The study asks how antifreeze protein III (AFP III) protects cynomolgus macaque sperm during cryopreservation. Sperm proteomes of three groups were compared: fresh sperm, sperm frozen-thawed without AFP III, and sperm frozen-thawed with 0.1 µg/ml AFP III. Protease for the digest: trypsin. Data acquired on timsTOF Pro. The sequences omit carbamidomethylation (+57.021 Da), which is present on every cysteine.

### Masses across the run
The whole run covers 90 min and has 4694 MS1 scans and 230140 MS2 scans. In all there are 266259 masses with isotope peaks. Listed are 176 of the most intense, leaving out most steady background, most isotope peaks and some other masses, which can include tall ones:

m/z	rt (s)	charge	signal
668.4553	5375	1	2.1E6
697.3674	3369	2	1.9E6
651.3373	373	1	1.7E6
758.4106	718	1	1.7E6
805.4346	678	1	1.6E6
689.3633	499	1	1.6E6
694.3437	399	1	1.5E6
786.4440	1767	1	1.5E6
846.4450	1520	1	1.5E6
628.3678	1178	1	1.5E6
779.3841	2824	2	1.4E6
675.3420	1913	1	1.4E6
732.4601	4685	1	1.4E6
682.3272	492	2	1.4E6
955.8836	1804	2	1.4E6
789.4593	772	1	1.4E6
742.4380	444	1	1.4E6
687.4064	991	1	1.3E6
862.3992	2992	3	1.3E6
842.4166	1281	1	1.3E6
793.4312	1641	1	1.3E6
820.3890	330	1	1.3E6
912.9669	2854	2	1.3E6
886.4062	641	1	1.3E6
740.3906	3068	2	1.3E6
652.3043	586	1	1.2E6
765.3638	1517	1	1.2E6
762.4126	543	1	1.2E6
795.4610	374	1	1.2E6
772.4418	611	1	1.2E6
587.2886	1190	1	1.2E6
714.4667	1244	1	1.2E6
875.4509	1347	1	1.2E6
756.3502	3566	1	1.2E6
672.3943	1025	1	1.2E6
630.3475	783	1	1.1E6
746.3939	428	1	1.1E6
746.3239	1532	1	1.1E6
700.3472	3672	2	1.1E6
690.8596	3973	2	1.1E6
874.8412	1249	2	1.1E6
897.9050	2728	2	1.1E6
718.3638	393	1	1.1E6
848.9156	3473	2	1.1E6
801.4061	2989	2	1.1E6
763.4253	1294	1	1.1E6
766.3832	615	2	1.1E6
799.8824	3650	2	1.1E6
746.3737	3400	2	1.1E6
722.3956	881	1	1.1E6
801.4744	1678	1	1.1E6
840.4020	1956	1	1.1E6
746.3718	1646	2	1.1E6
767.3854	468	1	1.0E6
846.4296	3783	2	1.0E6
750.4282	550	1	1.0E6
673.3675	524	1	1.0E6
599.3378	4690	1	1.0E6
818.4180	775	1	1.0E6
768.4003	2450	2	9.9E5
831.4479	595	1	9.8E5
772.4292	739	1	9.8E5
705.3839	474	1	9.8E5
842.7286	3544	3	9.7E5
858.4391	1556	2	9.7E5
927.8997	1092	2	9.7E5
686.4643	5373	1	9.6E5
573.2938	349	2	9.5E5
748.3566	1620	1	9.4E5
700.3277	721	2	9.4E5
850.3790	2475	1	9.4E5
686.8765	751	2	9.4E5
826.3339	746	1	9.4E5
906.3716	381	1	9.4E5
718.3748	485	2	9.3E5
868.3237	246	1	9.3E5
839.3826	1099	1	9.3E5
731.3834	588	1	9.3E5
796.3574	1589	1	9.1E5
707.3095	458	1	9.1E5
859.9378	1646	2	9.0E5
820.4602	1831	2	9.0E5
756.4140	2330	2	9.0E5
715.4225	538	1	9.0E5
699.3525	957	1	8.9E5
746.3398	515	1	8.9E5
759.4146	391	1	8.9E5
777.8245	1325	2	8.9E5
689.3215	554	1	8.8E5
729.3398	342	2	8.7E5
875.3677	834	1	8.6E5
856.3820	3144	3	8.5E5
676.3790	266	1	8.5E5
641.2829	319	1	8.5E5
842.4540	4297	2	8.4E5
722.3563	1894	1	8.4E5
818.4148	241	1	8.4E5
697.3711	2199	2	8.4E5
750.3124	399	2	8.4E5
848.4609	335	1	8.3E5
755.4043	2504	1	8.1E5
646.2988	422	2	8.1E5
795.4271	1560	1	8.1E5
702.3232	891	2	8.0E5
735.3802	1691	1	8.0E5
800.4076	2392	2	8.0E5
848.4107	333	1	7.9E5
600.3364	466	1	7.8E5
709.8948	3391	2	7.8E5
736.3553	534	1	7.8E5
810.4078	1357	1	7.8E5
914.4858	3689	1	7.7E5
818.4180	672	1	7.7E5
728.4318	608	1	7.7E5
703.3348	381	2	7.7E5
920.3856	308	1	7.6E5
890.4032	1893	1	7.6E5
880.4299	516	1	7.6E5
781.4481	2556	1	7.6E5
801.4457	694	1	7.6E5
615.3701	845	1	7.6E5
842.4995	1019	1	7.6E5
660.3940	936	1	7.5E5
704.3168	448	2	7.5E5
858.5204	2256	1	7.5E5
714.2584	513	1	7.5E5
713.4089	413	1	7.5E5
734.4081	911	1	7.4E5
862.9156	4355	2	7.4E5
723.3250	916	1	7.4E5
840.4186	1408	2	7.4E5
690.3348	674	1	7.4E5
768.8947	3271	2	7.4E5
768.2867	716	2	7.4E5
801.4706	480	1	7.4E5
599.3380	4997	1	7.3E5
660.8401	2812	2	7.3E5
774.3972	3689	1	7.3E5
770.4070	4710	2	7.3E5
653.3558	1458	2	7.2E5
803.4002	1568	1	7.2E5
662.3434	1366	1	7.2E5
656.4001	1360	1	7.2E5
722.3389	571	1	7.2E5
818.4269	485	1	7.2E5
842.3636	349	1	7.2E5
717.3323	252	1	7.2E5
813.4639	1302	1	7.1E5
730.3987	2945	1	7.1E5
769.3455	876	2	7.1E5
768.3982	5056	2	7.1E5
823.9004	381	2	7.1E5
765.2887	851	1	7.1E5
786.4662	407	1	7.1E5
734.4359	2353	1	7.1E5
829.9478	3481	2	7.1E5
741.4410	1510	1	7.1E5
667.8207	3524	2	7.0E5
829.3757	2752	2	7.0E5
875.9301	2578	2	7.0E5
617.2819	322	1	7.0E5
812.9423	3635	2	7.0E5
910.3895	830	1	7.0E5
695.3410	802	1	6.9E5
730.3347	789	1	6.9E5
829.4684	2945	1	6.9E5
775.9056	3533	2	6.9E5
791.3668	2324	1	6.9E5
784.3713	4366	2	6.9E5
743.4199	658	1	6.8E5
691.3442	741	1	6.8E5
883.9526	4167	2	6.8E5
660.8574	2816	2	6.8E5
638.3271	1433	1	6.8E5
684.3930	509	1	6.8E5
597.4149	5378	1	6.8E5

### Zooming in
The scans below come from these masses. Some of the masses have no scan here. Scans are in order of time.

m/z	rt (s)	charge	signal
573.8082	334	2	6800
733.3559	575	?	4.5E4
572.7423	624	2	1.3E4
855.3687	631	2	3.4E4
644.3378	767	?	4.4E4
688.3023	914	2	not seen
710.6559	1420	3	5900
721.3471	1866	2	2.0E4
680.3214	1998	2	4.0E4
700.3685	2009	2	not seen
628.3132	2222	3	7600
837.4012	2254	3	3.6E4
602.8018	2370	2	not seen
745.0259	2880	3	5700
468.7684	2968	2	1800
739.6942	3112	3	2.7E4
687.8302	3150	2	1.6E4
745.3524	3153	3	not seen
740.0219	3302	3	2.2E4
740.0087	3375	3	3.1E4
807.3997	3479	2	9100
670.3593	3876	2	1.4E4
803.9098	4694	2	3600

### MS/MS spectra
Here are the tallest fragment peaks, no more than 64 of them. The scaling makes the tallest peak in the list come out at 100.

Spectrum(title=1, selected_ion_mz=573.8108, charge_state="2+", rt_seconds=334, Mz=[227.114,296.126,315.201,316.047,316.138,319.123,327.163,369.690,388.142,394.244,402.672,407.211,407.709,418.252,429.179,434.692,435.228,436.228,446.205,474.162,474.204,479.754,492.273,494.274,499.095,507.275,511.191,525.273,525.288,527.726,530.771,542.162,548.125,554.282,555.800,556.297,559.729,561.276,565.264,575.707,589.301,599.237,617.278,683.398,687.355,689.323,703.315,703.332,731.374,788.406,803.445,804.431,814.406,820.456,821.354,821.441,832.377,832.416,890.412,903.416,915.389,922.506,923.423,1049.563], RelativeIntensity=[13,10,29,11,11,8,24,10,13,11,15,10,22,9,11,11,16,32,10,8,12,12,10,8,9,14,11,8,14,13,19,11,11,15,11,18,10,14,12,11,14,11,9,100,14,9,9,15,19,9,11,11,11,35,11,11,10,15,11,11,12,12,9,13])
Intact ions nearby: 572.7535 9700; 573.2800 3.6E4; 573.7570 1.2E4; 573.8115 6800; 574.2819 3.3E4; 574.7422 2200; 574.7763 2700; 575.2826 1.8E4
Sequences that fit:
1) PQTHPVATPAK | secure
Fragment annotation: y3 315.201, b3 327.163, b8-H2O++ 407.709, int(THPV) 435.228, b4-H2O 446.205, y10++ 525.288, b5 561.276, y7 683.398, b7 731.374, y8-NH3 803.445, a8 804.431, b8-H2O 814.406, y8 820.456, b8 832.416, y10 1049.563

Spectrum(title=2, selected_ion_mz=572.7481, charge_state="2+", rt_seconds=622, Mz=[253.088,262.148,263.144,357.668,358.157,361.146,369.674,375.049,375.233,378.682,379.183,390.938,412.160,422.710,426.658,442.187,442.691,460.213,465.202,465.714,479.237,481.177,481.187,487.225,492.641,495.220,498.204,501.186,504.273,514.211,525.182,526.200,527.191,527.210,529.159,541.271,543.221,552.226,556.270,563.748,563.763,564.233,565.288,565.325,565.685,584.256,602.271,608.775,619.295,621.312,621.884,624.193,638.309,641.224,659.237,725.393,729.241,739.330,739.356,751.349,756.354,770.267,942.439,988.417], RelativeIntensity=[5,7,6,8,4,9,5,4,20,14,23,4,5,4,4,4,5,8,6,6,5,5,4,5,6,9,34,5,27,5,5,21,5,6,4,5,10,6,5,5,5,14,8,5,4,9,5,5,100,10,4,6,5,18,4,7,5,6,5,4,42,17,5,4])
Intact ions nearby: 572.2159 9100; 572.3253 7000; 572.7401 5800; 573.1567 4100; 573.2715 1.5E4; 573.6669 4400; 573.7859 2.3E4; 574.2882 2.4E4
Sequences that fit:
1) [-17.0265]-QNYHDELSR | secure
Fragment annotation: y2 262.148, int(DEL) 358.157, a3 361.146, y6-H2O++ 369.674, y3 375.233, y6++ 378.682, y7++ 460.213, a4 498.204, y4 504.273, b4 526.200, parent-H2O++ 563.748, parent-NH3++ 564.233, y5-NH3 602.271, y5 619.295, b5-NH3 624.193, b5 641.224, y6-NH3 739.330, y6 756.354, b6 770.267

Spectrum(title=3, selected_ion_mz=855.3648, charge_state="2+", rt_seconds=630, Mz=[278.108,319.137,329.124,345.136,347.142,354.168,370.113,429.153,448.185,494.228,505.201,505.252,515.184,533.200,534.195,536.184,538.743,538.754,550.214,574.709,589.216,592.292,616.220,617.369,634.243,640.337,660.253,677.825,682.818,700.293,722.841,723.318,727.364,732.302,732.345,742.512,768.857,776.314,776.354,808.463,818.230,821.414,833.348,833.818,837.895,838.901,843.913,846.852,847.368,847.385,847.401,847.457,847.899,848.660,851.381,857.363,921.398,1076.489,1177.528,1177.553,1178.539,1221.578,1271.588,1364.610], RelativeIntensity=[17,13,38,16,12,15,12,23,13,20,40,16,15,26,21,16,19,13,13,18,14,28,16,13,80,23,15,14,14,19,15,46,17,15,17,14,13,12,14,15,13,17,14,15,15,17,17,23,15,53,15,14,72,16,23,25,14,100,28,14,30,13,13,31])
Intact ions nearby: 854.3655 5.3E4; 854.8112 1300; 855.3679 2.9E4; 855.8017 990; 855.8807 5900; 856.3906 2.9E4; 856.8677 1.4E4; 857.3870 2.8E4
Sequences that fit:
1) CSVN[+0.9840]ATPQQMSQTEK | favoured
Fragment annotation: b3-H2O 329.124, b3 347.142, int(MSQT) 448.185, y4 505.252, b5-H2O 515.184, b5 533.200, y9++ 538.754, y5 592.292, b6 634.243, y13-H2O++ 722.841, parent-NH3++ 846.852, y7 851.381, y9 1076.489, y10 1177.553

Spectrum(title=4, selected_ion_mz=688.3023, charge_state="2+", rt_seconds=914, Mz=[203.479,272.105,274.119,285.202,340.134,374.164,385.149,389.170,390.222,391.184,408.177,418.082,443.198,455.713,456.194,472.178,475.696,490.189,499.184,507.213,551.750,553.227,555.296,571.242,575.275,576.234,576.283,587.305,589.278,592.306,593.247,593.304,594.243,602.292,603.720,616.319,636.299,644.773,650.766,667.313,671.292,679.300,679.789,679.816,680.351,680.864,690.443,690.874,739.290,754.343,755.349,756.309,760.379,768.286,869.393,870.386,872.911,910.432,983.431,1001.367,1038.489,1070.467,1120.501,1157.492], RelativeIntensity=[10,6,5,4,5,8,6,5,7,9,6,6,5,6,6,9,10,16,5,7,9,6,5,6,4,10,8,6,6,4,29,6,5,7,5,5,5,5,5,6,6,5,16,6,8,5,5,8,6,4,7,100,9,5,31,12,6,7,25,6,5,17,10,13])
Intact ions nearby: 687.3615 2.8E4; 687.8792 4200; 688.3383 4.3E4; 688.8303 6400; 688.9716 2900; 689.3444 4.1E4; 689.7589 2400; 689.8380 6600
Sequences that fit:
1) FASSNIYSDSER | secure
Fragment annotation: y3-NH3 374.164, y3 391.184, b5-NH3 490.189, b5 507.213, y5 593.247, b6-H2O 602.292, parent-H2O++ 679.300, parent-NH3++ 679.789, y6-NH3 739.290, y6 756.309, y7 869.393, b8 870.386, y8 983.431, y9 1070.467, y10 1157.492

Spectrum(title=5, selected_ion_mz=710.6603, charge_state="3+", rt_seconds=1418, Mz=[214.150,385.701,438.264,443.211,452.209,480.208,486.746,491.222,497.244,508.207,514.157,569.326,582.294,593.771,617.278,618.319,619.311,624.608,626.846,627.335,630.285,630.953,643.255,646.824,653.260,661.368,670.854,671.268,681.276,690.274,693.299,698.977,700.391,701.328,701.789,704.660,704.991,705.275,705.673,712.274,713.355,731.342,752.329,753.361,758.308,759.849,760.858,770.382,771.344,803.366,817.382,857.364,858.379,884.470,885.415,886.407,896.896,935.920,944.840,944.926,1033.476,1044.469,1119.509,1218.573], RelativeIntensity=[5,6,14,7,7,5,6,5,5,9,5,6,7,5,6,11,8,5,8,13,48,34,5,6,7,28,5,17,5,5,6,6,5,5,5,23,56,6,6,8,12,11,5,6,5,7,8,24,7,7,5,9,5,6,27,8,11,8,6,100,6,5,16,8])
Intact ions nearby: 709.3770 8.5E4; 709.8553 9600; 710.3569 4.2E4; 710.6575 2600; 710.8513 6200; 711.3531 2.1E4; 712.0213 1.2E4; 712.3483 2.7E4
Sequences that fit:
1) QLPGESHYVSFDGSNHSIR | probable
Fragment annotation: a2 214.150, y7++ 385.701, y8++ 443.211, b9-H2O++ 497.244, y17+++ 630.285, int(PGESHY) 671.268, parent-H2O+++ 704.660, parent-NH3+++ 704.991, y6 713.355, b7-H2O 731.342, y7-NH3 753.361, y13++ 759.849, y7 770.382, y14++ 803.366, y8 885.415, y17-H2O++ 935.920, y17++ 944.926, y10 1119.509, y11 1218.573

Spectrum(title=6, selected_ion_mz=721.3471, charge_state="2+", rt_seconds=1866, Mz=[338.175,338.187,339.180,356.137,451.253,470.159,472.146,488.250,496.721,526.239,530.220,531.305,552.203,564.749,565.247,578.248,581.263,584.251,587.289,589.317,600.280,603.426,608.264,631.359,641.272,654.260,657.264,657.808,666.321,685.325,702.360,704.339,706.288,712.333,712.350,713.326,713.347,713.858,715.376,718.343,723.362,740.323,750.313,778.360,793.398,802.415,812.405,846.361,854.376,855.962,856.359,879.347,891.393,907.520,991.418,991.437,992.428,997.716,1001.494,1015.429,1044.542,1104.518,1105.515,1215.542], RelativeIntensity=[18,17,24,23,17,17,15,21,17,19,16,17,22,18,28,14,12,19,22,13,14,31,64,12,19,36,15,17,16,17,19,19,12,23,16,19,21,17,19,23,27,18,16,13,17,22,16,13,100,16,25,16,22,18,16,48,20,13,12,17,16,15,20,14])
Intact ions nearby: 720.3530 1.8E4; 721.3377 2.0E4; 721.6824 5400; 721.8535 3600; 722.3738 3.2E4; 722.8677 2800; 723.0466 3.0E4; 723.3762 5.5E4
Sequences that fit:
1) LLSHHNVMGDYR | secure
Fragment annotation: y2 338.187, y9++ 564.749, y10++ 608.264, y5 641.272, b6-NH3 685.325, b6 702.360, parent-H2O++ 712.350, y6 740.323, y7 854.376, y8 991.437, b10 1104.518, b10 isotope 1105.515, y10 1215.542

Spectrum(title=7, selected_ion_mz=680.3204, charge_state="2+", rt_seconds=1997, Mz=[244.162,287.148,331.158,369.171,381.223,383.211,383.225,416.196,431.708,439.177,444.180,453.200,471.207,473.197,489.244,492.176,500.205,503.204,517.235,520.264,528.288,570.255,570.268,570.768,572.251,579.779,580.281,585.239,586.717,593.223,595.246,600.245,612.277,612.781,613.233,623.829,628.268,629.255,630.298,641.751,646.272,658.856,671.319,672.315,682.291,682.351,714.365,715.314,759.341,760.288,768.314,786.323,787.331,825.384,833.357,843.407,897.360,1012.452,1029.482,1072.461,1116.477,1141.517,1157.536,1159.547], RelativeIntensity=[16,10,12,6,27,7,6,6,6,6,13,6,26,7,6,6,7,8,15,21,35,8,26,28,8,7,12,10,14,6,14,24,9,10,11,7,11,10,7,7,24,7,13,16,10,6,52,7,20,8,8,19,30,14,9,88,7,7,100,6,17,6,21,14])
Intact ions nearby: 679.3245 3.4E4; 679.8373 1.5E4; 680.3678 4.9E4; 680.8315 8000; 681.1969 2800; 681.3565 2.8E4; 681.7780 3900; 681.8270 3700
Sequences that fit:
1) TTQWEWFHPK | secure
Fragment annotation: y2 244.162, b3 331.158, y3 381.223, int(QWE) 444.180, int(WFH) 471.207, a4 489.244, b4-NH3 500.205, b4 517.235, y4 528.288, y8-H2O++ 570.268, y8-H2O++ isotope 570.768, b5-H2O 628.268, b5-NH3 629.255, b5 646.272, parent-H2O++ 671.319, y5 714.365, y6 843.407, y7-NH3 1012.452, y7 1029.482, b8 1116.477, y8 1157.536

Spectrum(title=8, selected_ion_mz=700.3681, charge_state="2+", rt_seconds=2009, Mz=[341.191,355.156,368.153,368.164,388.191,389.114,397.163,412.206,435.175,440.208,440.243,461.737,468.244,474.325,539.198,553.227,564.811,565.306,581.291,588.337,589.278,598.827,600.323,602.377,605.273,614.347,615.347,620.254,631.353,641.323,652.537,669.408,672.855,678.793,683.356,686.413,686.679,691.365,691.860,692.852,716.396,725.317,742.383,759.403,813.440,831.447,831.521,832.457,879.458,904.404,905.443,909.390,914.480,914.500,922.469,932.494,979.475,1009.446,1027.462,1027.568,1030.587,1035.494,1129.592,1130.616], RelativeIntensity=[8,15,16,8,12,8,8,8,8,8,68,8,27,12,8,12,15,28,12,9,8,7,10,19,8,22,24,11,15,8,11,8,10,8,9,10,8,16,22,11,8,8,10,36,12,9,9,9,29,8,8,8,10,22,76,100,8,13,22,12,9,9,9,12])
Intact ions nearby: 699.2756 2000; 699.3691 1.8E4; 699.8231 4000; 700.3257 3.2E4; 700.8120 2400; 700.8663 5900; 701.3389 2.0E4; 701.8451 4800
Sequences that fit:
1) GDVT[-18.0106]ITNDGATILK | uncertain
2) GDVTITND[-18.0106]GATILK | outside chance
3) GDVTIT[-18.0106]NDGATILK | outside chance
4) GD[-18.0106]VTITNDGATILK | outside chance
Same sequence; the site is what is uncertain.
Fragment annotation for the first candidate: b4 355.156, a5 440.243, b5 468.244, y4 474.325, y11++ 564.811, y6 602.377, y12++ 614.347, parent-H2O++ 691.365, parent-NH3++ 691.860, y8-H2O 813.440, y8 831.447, y8 isotope 832.457, b10-NH3 909.390, y9-H2O 914.500, y9 932.494, b11-H2O 1009.446, b11 1027.462, y10-H2O 1027.568

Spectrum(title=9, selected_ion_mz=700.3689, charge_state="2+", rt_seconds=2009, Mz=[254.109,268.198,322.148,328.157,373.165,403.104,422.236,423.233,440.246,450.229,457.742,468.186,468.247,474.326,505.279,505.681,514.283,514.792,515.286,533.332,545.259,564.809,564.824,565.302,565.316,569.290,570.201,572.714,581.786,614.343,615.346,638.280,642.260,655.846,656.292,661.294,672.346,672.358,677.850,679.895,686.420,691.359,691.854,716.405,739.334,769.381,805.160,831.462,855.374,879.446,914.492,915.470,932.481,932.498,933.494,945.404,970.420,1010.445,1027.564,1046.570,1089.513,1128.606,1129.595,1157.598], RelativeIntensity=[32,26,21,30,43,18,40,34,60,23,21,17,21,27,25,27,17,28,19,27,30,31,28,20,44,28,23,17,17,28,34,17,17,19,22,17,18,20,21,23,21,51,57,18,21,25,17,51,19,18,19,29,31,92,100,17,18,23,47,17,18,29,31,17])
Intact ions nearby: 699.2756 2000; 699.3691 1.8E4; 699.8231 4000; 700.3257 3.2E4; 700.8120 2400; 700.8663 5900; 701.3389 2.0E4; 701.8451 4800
Sequences that fit: not identified

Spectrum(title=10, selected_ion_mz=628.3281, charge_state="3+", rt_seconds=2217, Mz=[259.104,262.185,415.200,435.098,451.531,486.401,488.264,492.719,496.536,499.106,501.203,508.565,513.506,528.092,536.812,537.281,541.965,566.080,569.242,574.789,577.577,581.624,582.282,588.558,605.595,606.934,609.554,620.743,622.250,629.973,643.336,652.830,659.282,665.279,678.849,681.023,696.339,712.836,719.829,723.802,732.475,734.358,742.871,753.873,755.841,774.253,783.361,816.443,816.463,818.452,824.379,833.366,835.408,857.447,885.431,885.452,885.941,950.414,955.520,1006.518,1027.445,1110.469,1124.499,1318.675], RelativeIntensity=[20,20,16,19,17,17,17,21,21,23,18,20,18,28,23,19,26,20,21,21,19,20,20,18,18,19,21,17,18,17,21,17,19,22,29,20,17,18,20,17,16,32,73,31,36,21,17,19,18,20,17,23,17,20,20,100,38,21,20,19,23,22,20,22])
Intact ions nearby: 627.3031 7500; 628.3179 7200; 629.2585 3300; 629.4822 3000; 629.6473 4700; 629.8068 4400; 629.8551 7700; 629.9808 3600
Sequences that fit:
1) IGDLQAFQGHGSGNLAGLK | probable
Fragment annotation: y13++ 643.336, y14++ 678.849, y15-NH3++ 734.358, y15++ 742.871, y9 816.463, y18++ 885.452

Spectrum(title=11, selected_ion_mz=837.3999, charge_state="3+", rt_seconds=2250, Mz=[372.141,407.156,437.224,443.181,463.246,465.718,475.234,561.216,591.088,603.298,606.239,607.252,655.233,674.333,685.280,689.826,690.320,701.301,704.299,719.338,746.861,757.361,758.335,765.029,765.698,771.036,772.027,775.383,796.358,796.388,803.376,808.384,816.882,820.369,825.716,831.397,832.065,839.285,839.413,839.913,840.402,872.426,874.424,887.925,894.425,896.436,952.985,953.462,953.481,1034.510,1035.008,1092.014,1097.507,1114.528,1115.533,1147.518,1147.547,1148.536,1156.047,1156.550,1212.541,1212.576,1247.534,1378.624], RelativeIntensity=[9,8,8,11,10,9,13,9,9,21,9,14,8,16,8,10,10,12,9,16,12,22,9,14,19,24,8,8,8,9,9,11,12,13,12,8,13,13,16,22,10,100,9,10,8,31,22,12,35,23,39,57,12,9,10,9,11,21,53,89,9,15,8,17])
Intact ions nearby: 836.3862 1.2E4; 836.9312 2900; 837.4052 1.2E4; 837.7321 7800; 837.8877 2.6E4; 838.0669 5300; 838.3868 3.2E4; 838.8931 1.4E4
Sequences that fit:
1) AQQDYLNSVIYTNQPTAQYHR | secure
Fragment annotation: int(QDY) 407.156, b4 443.181, y3 475.234, y4 603.298, b5 606.239, y5 674.333, y11++ 689.826, b6 719.338, y6-H2O 757.361, y19+++ 771.036, y6 775.383, parent-H2O+++ 831.397, y14++ 839.413, y14++ isotope 839.913, y7 872.426, y15-NH3++ 887.925, y15++ 896.436, y16++ 952.985, y16++ isotope 953.481, y17++ 1034.510, y17++ isotope 1035.008, y18++ 1092.014, y9-NH3 1097.507, y9 1114.528, b10-NH3 1115.533, y19-NH3++ 1147.547, y19++ 1156.047, y19++ isotope 1156.550, y11 1378.624

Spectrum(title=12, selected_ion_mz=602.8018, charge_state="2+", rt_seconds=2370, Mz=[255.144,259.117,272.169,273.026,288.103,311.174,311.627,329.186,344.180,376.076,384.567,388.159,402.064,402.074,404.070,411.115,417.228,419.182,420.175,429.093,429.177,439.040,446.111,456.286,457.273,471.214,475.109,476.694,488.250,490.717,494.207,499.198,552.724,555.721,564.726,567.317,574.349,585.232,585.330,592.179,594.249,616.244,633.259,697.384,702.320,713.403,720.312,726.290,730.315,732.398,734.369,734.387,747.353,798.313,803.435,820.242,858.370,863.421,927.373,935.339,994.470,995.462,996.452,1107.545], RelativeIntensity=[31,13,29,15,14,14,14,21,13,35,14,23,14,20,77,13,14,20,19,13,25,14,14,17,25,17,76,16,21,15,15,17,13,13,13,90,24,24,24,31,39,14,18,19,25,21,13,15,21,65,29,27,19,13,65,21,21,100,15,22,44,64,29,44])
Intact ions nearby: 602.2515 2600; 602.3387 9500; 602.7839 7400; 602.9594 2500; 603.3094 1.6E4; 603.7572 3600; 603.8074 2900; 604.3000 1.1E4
Sequences that fit:
1) PLMECVQVTK | secure
Fragment annotation: y4-H2O 457.273, b4 471.214, y5 574.349, a6 702.320, b6 730.315, y6 734.387, b7 858.370, y7 863.421, y8 994.470, y9 1107.545

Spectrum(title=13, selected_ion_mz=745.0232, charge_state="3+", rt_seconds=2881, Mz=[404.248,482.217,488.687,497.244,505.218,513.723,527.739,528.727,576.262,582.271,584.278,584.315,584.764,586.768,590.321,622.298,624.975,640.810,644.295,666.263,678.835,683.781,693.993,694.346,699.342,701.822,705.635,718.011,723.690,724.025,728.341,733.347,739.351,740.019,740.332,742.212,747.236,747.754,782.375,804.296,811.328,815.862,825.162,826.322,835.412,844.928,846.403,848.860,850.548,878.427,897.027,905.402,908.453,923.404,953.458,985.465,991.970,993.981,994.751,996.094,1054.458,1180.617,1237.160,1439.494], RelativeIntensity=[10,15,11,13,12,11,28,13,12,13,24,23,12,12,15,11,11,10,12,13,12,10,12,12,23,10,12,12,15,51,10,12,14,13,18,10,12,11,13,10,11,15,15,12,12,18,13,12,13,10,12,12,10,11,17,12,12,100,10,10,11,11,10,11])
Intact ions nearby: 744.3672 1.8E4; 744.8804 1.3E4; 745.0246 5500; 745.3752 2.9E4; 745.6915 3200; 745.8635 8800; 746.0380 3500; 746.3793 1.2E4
Sequences that fit:
1) M[+15.9949]VNGQEELHIISMETTSIGK | probable
Fragment annotation: y4 404.248, b9++ 527.739, b10++ 584.278, y11++ 590.321, b11++ 640.810, parent-NH3+++ 739.351, y15-H2O++ 835.412, y16++ 908.453, y9 953.458, y18-NH3++ 985.465, y18++ 993.981, b9 1054.458

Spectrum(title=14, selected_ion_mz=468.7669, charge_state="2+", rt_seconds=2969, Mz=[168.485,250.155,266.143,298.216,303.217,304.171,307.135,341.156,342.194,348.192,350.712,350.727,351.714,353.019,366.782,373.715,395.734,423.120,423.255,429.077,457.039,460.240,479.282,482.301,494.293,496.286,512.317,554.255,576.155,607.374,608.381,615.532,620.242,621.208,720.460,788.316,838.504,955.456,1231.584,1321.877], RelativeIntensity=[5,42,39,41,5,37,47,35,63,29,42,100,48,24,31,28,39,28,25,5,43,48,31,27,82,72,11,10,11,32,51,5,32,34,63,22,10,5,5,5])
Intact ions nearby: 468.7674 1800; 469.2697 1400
Sequences that fit:
1) TDILAYLK | secure
Fragment annotation: int(LAY) 348.192, y3 423.255, y4 494.293, b5-H2O 496.286, y5 607.374, y6 720.460

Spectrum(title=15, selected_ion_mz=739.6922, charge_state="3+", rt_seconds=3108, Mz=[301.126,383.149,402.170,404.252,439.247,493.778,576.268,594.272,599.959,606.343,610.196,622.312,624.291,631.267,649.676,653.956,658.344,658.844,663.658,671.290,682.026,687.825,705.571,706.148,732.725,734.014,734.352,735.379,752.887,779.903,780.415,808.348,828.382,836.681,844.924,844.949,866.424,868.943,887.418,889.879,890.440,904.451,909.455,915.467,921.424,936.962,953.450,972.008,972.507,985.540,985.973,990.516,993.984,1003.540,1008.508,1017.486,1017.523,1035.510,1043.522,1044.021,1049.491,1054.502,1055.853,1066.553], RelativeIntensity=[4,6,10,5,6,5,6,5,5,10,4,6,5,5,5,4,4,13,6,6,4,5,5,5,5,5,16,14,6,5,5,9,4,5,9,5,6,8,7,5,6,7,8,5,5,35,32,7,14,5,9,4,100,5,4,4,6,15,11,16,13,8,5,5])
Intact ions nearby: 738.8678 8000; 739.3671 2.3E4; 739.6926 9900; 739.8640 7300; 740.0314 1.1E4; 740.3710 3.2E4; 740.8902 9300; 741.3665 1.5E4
Compared with scan 13, this peptide measures about 15.99 Da lighter. Recurring here: that scan's y4, y9 and y18++. Moved by the same mass, divided by the ion's charge: that scan's b10++ to 576.268.
Sequences that fit:
1) MVNGQEELHIISMETTSIGK | secure
Fragment annotation: b4 402.170, y4 404.252, b10++ 576.268, y6 606.343, b11-NH3++ 624.291, y12++ 658.844, parent-NH3+++ 734.014, y7 735.379, y14++ 779.903, y8 866.424, y17++ 936.962, y9 953.450, y18++ 993.984, y19++ 1043.522, y19++ isotope 1044.021, y10-NH3 1049.491, y10 1066.553

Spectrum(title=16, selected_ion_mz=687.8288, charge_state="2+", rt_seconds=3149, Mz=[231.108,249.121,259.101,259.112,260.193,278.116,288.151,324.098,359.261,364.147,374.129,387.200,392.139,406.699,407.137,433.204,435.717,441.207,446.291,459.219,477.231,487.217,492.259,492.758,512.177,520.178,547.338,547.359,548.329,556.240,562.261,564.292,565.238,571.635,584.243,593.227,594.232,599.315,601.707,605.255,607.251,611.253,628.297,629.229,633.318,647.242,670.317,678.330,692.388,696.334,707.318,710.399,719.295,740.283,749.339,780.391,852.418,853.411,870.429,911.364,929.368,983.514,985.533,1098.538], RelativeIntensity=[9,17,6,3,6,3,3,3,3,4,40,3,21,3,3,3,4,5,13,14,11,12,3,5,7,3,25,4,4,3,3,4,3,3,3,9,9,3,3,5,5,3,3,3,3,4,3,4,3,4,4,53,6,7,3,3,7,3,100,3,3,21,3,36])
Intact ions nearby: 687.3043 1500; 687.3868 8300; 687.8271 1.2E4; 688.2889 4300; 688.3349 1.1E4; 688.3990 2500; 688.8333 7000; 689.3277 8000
Sequences that fit:
1) EFDICYTSVLK | secure
Fragment annotation: a2 249.121, b2-H2O 259.101, y2 260.193, int(TSV) 288.151, int(CY) 324.098, y3 359.261, a3 364.147, b3-H2O 374.129, b3 392.139, y7++ 435.717, y4 446.291, b4-H2O 487.217, y8++ 492.259, int(CYTS) 512.177, y5 547.338, b5-H2O 647.242, y6-H2O 692.388, y6 710.399, y7-H2O 852.418, y7 870.429, y8 983.514, y9 1098.538

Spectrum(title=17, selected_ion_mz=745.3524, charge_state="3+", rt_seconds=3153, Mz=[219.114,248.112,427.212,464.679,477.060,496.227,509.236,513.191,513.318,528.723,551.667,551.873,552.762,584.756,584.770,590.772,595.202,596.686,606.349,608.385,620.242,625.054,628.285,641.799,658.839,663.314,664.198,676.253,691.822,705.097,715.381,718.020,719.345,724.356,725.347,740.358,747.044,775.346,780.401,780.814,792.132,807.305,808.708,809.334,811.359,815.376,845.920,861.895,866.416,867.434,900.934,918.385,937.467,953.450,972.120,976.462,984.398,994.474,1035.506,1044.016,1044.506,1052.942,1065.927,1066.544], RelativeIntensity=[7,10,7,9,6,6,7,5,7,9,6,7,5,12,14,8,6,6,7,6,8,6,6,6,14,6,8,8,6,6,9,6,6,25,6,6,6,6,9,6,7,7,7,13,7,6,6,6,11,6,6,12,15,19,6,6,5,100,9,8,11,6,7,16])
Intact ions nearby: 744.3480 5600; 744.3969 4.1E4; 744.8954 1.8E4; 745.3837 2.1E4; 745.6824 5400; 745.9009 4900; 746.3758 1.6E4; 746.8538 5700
Against scan 13, the neutral mass is about 0.99 Da heavier. Recurring here: that scan's y9. Moved by the same mass, divided by the ion's charge: that scan's b10++ to 584.770, y18++ to 994.474.
Sequences that fit:
1) M[+15.9949]VN[+0.9840]GQEELHIISMETTSIGK | favoured
2) M[+15.9949]VNGQ[+0.9840]EELHIISMETTSIGK | outside chance
Same sequence; the site is what is uncertain.
Fragment annotation for the first candidate: a2 219.114, b10++ 584.770, y6 606.349, y12++ 658.839, y18+++ 663.314, b6 676.253, y13++ 715.381, y8 866.416, b8 918.385, y9 953.450, y18++ 994.474, y19-NH3++ 1035.506, y19++ 1044.016, y10 1066.544

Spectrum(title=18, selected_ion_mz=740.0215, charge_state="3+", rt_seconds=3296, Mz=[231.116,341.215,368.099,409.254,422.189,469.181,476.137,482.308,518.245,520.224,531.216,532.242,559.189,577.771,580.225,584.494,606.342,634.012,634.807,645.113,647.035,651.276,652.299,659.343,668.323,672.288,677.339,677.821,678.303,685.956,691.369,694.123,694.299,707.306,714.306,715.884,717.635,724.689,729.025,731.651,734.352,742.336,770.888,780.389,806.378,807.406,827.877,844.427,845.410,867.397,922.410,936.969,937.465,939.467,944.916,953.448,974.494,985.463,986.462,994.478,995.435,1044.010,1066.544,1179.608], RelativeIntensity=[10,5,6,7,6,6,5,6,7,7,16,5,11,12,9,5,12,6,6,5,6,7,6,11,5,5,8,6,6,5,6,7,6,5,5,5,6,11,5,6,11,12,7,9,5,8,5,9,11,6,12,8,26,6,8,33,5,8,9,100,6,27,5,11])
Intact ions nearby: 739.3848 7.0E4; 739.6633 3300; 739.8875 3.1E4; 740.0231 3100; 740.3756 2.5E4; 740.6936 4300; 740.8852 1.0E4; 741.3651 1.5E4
Against scan 15, this peptide measures about 0.99 Da heavier. Recurring here: scan 15's y6, y9, y10 and y17++. Shifted by that mass, divided by the ion's charge: scan 15's y18++ to 994.478, y19++ to 1044.010.
Sequences that fit:
1) MVN[+0.9840]GQEELHIISMETTSIGK | favoured
2) MVNGQ[+0.9840]EELHIISMETTSIGK | outside chance
Same sequence; the site is what is uncertain.
Fragment annotation for the first candidate: b2 231.116, b9++ 520.224, b5 531.216, y6 606.342, b12-NH3++ 668.323, parent-NH3+++ 734.352, b13++ 742.336, y14-H2O++ 770.888, y15++ 844.427, y17++ 936.969, y9 953.448, y18-H2O++ 985.463, y18++ 994.478, y19++ 1044.010, y10 1066.544, y11 1179.608

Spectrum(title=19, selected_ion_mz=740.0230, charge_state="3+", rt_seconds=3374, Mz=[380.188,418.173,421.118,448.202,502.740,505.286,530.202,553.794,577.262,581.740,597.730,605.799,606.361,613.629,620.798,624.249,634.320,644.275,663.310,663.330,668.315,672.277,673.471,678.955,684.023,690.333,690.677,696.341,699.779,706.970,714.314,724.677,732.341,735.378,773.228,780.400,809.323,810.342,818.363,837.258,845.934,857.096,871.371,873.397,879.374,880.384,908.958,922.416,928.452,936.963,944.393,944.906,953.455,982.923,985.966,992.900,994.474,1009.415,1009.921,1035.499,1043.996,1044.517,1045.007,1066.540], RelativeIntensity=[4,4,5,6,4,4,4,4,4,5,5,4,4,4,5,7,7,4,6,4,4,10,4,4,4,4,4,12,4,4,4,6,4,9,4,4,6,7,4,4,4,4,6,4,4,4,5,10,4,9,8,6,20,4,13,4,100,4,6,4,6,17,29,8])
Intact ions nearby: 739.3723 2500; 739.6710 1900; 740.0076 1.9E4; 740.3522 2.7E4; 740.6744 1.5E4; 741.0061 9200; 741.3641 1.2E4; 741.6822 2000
Relative to scan 15, the neutral mass is about 0.99 Da heavier. Shared peaks include that scan's y7, y9, y10 and y17++. Shifted by that mass, divided by the ion's charge: scan 15's y18++ to 994.474, y19++ to 1043.996.
Sequences that fit:
1) MVN[+0.9840]GQEELHIISMETTSIGK | favoured
Fragment annotation: int(ELH) 380.188, y5 505.286, b12-NH3++ 668.315, y19+++ 696.341, y7 735.378, y17-NH3++ 928.452, y17++ 936.963, y9 953.455, y18-NH3++ 985.966, y18++ 994.474, y19-NH3++ 1035.499, y19++ 1043.996, y10 1066.540

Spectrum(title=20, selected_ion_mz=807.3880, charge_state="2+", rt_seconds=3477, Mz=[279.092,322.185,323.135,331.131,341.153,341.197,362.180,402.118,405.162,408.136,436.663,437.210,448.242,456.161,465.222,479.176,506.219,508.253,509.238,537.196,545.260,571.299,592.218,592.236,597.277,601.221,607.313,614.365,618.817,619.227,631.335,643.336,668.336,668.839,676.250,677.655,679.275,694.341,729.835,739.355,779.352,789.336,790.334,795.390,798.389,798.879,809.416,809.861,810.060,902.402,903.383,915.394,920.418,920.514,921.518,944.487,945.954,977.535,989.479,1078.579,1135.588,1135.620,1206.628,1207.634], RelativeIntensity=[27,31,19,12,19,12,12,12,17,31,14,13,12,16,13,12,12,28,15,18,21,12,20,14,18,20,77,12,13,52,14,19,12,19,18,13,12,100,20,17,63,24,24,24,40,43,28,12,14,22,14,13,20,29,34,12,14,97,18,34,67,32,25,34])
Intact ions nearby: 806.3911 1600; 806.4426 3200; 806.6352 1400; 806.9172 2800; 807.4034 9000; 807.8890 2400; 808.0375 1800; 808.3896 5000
Sequences that fit:
1) YDEAGTGLLSVADFR | secure
Fragment annotation: b2 279.092, y2 322.185, b3 408.136, y3 437.210, b4 479.176, y4 508.253, y5 607.313, b6-H2O 619.227, y13++ 668.336, y13++ isotope 668.839, b7-H2O 676.250, y6 694.341, b8-H2O 789.336, b8-H2O isotope 790.334, parent-H2O++ 798.389, parent-NH3++ 798.879, b9-H2O 902.402, b9 920.418, y8 920.514, y9 977.535, y10 1078.579, y11 1135.620, y12 1206.628, y12 isotope 1207.634

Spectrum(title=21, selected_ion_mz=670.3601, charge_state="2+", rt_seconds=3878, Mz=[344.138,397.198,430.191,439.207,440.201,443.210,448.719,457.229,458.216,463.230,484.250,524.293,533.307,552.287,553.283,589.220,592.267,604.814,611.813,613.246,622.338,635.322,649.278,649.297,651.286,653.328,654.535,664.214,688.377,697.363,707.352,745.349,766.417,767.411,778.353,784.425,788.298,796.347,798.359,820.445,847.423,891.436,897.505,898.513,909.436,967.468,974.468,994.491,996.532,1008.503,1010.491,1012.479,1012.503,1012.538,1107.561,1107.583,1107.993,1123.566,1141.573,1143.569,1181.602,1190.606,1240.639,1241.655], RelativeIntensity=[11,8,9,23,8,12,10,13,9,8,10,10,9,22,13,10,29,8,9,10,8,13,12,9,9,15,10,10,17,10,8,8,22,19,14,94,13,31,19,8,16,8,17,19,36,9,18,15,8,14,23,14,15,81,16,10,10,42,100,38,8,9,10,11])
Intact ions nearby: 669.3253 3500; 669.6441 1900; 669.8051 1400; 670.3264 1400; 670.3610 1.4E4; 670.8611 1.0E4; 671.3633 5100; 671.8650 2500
Sequences that fit:
1) VVEDLPHGFLTL | secure
Fragment annotation: int(PHGF) 439.207, b4 443.210, int(VEDL) 457.229, int(PHGFL) 552.287, b11++ 604.814, y11-H2O++ 611.813, y7-H2O 766.417, y7 784.425, b8 847.423, y8 897.505, y8 isotope 898.513, b9 994.491, y9 1012.538, b10 1107.583, y10-H2O 1123.566, y10 1141.573, b11-H2O 1190.606, y11 1240.639

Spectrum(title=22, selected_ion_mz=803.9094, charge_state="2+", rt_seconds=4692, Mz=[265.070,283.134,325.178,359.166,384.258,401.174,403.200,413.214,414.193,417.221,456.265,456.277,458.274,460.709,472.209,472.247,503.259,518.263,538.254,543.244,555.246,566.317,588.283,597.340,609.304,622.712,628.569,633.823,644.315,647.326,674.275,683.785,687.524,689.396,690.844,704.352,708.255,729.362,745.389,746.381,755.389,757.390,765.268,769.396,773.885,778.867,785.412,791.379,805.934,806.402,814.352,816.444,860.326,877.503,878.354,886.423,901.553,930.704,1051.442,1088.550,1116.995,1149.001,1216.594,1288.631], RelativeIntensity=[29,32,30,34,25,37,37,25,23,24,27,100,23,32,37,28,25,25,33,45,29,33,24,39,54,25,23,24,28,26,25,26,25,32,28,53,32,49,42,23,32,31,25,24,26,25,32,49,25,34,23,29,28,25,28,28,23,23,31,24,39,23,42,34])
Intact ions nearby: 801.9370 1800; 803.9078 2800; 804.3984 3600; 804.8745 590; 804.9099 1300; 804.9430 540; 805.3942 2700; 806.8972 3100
Sequences that fit:
1) WFLANLASGGAAGATSL | probable
Fragment annotation: b4 518.263, y8 647.326, y9 704.352, b6 745.389, y10 791.379, b7 816.444, b8-NH3 886.423, b11 1088.550, b13 1216.594

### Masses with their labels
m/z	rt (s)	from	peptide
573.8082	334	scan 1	PQTHPVATPAK
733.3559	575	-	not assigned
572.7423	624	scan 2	[-17.0265]-QNYHDELSR
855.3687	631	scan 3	CSVN[+0.9840]ATPQQMSQTEK (uncertain)
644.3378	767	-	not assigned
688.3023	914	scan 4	FASSNIYSDSER
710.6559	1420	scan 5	QLPGESHYVSFDGSNHSIR
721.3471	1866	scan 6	LLSHHNVMGDYR
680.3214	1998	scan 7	TTQWEWFHPK
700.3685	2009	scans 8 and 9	GDVT[-18.0106]ITNDGATILK (only a guess)
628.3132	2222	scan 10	IGDLQAFQGHGSGNLAGLK
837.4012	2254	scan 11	AQQDYLNSVIYTNQPTAQYHR
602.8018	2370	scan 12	PLMECVQVTK
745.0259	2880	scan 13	M[+15.9949]VNGQEELHIISMETTSIGK
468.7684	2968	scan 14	TDILAYLK
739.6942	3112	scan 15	MVNGQEELHIISMETTSIGK
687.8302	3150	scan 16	EFDICYTSVLK
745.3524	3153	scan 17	M[+15.9949]VN[+0.9840]GQEELHIISMETTSIGK (uncertain)
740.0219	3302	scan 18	MVN[+0.9840]GQEELHIISMETTSIGK (site uncertain)
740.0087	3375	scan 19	MVN[+0.9840]GQEELHIISMETTSIGK (uncertain)
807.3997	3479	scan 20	YDEAGTGLLSVADFR
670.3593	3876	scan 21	VVEDLPHGFLTL
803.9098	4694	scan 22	WFLANLASGGAAGATSL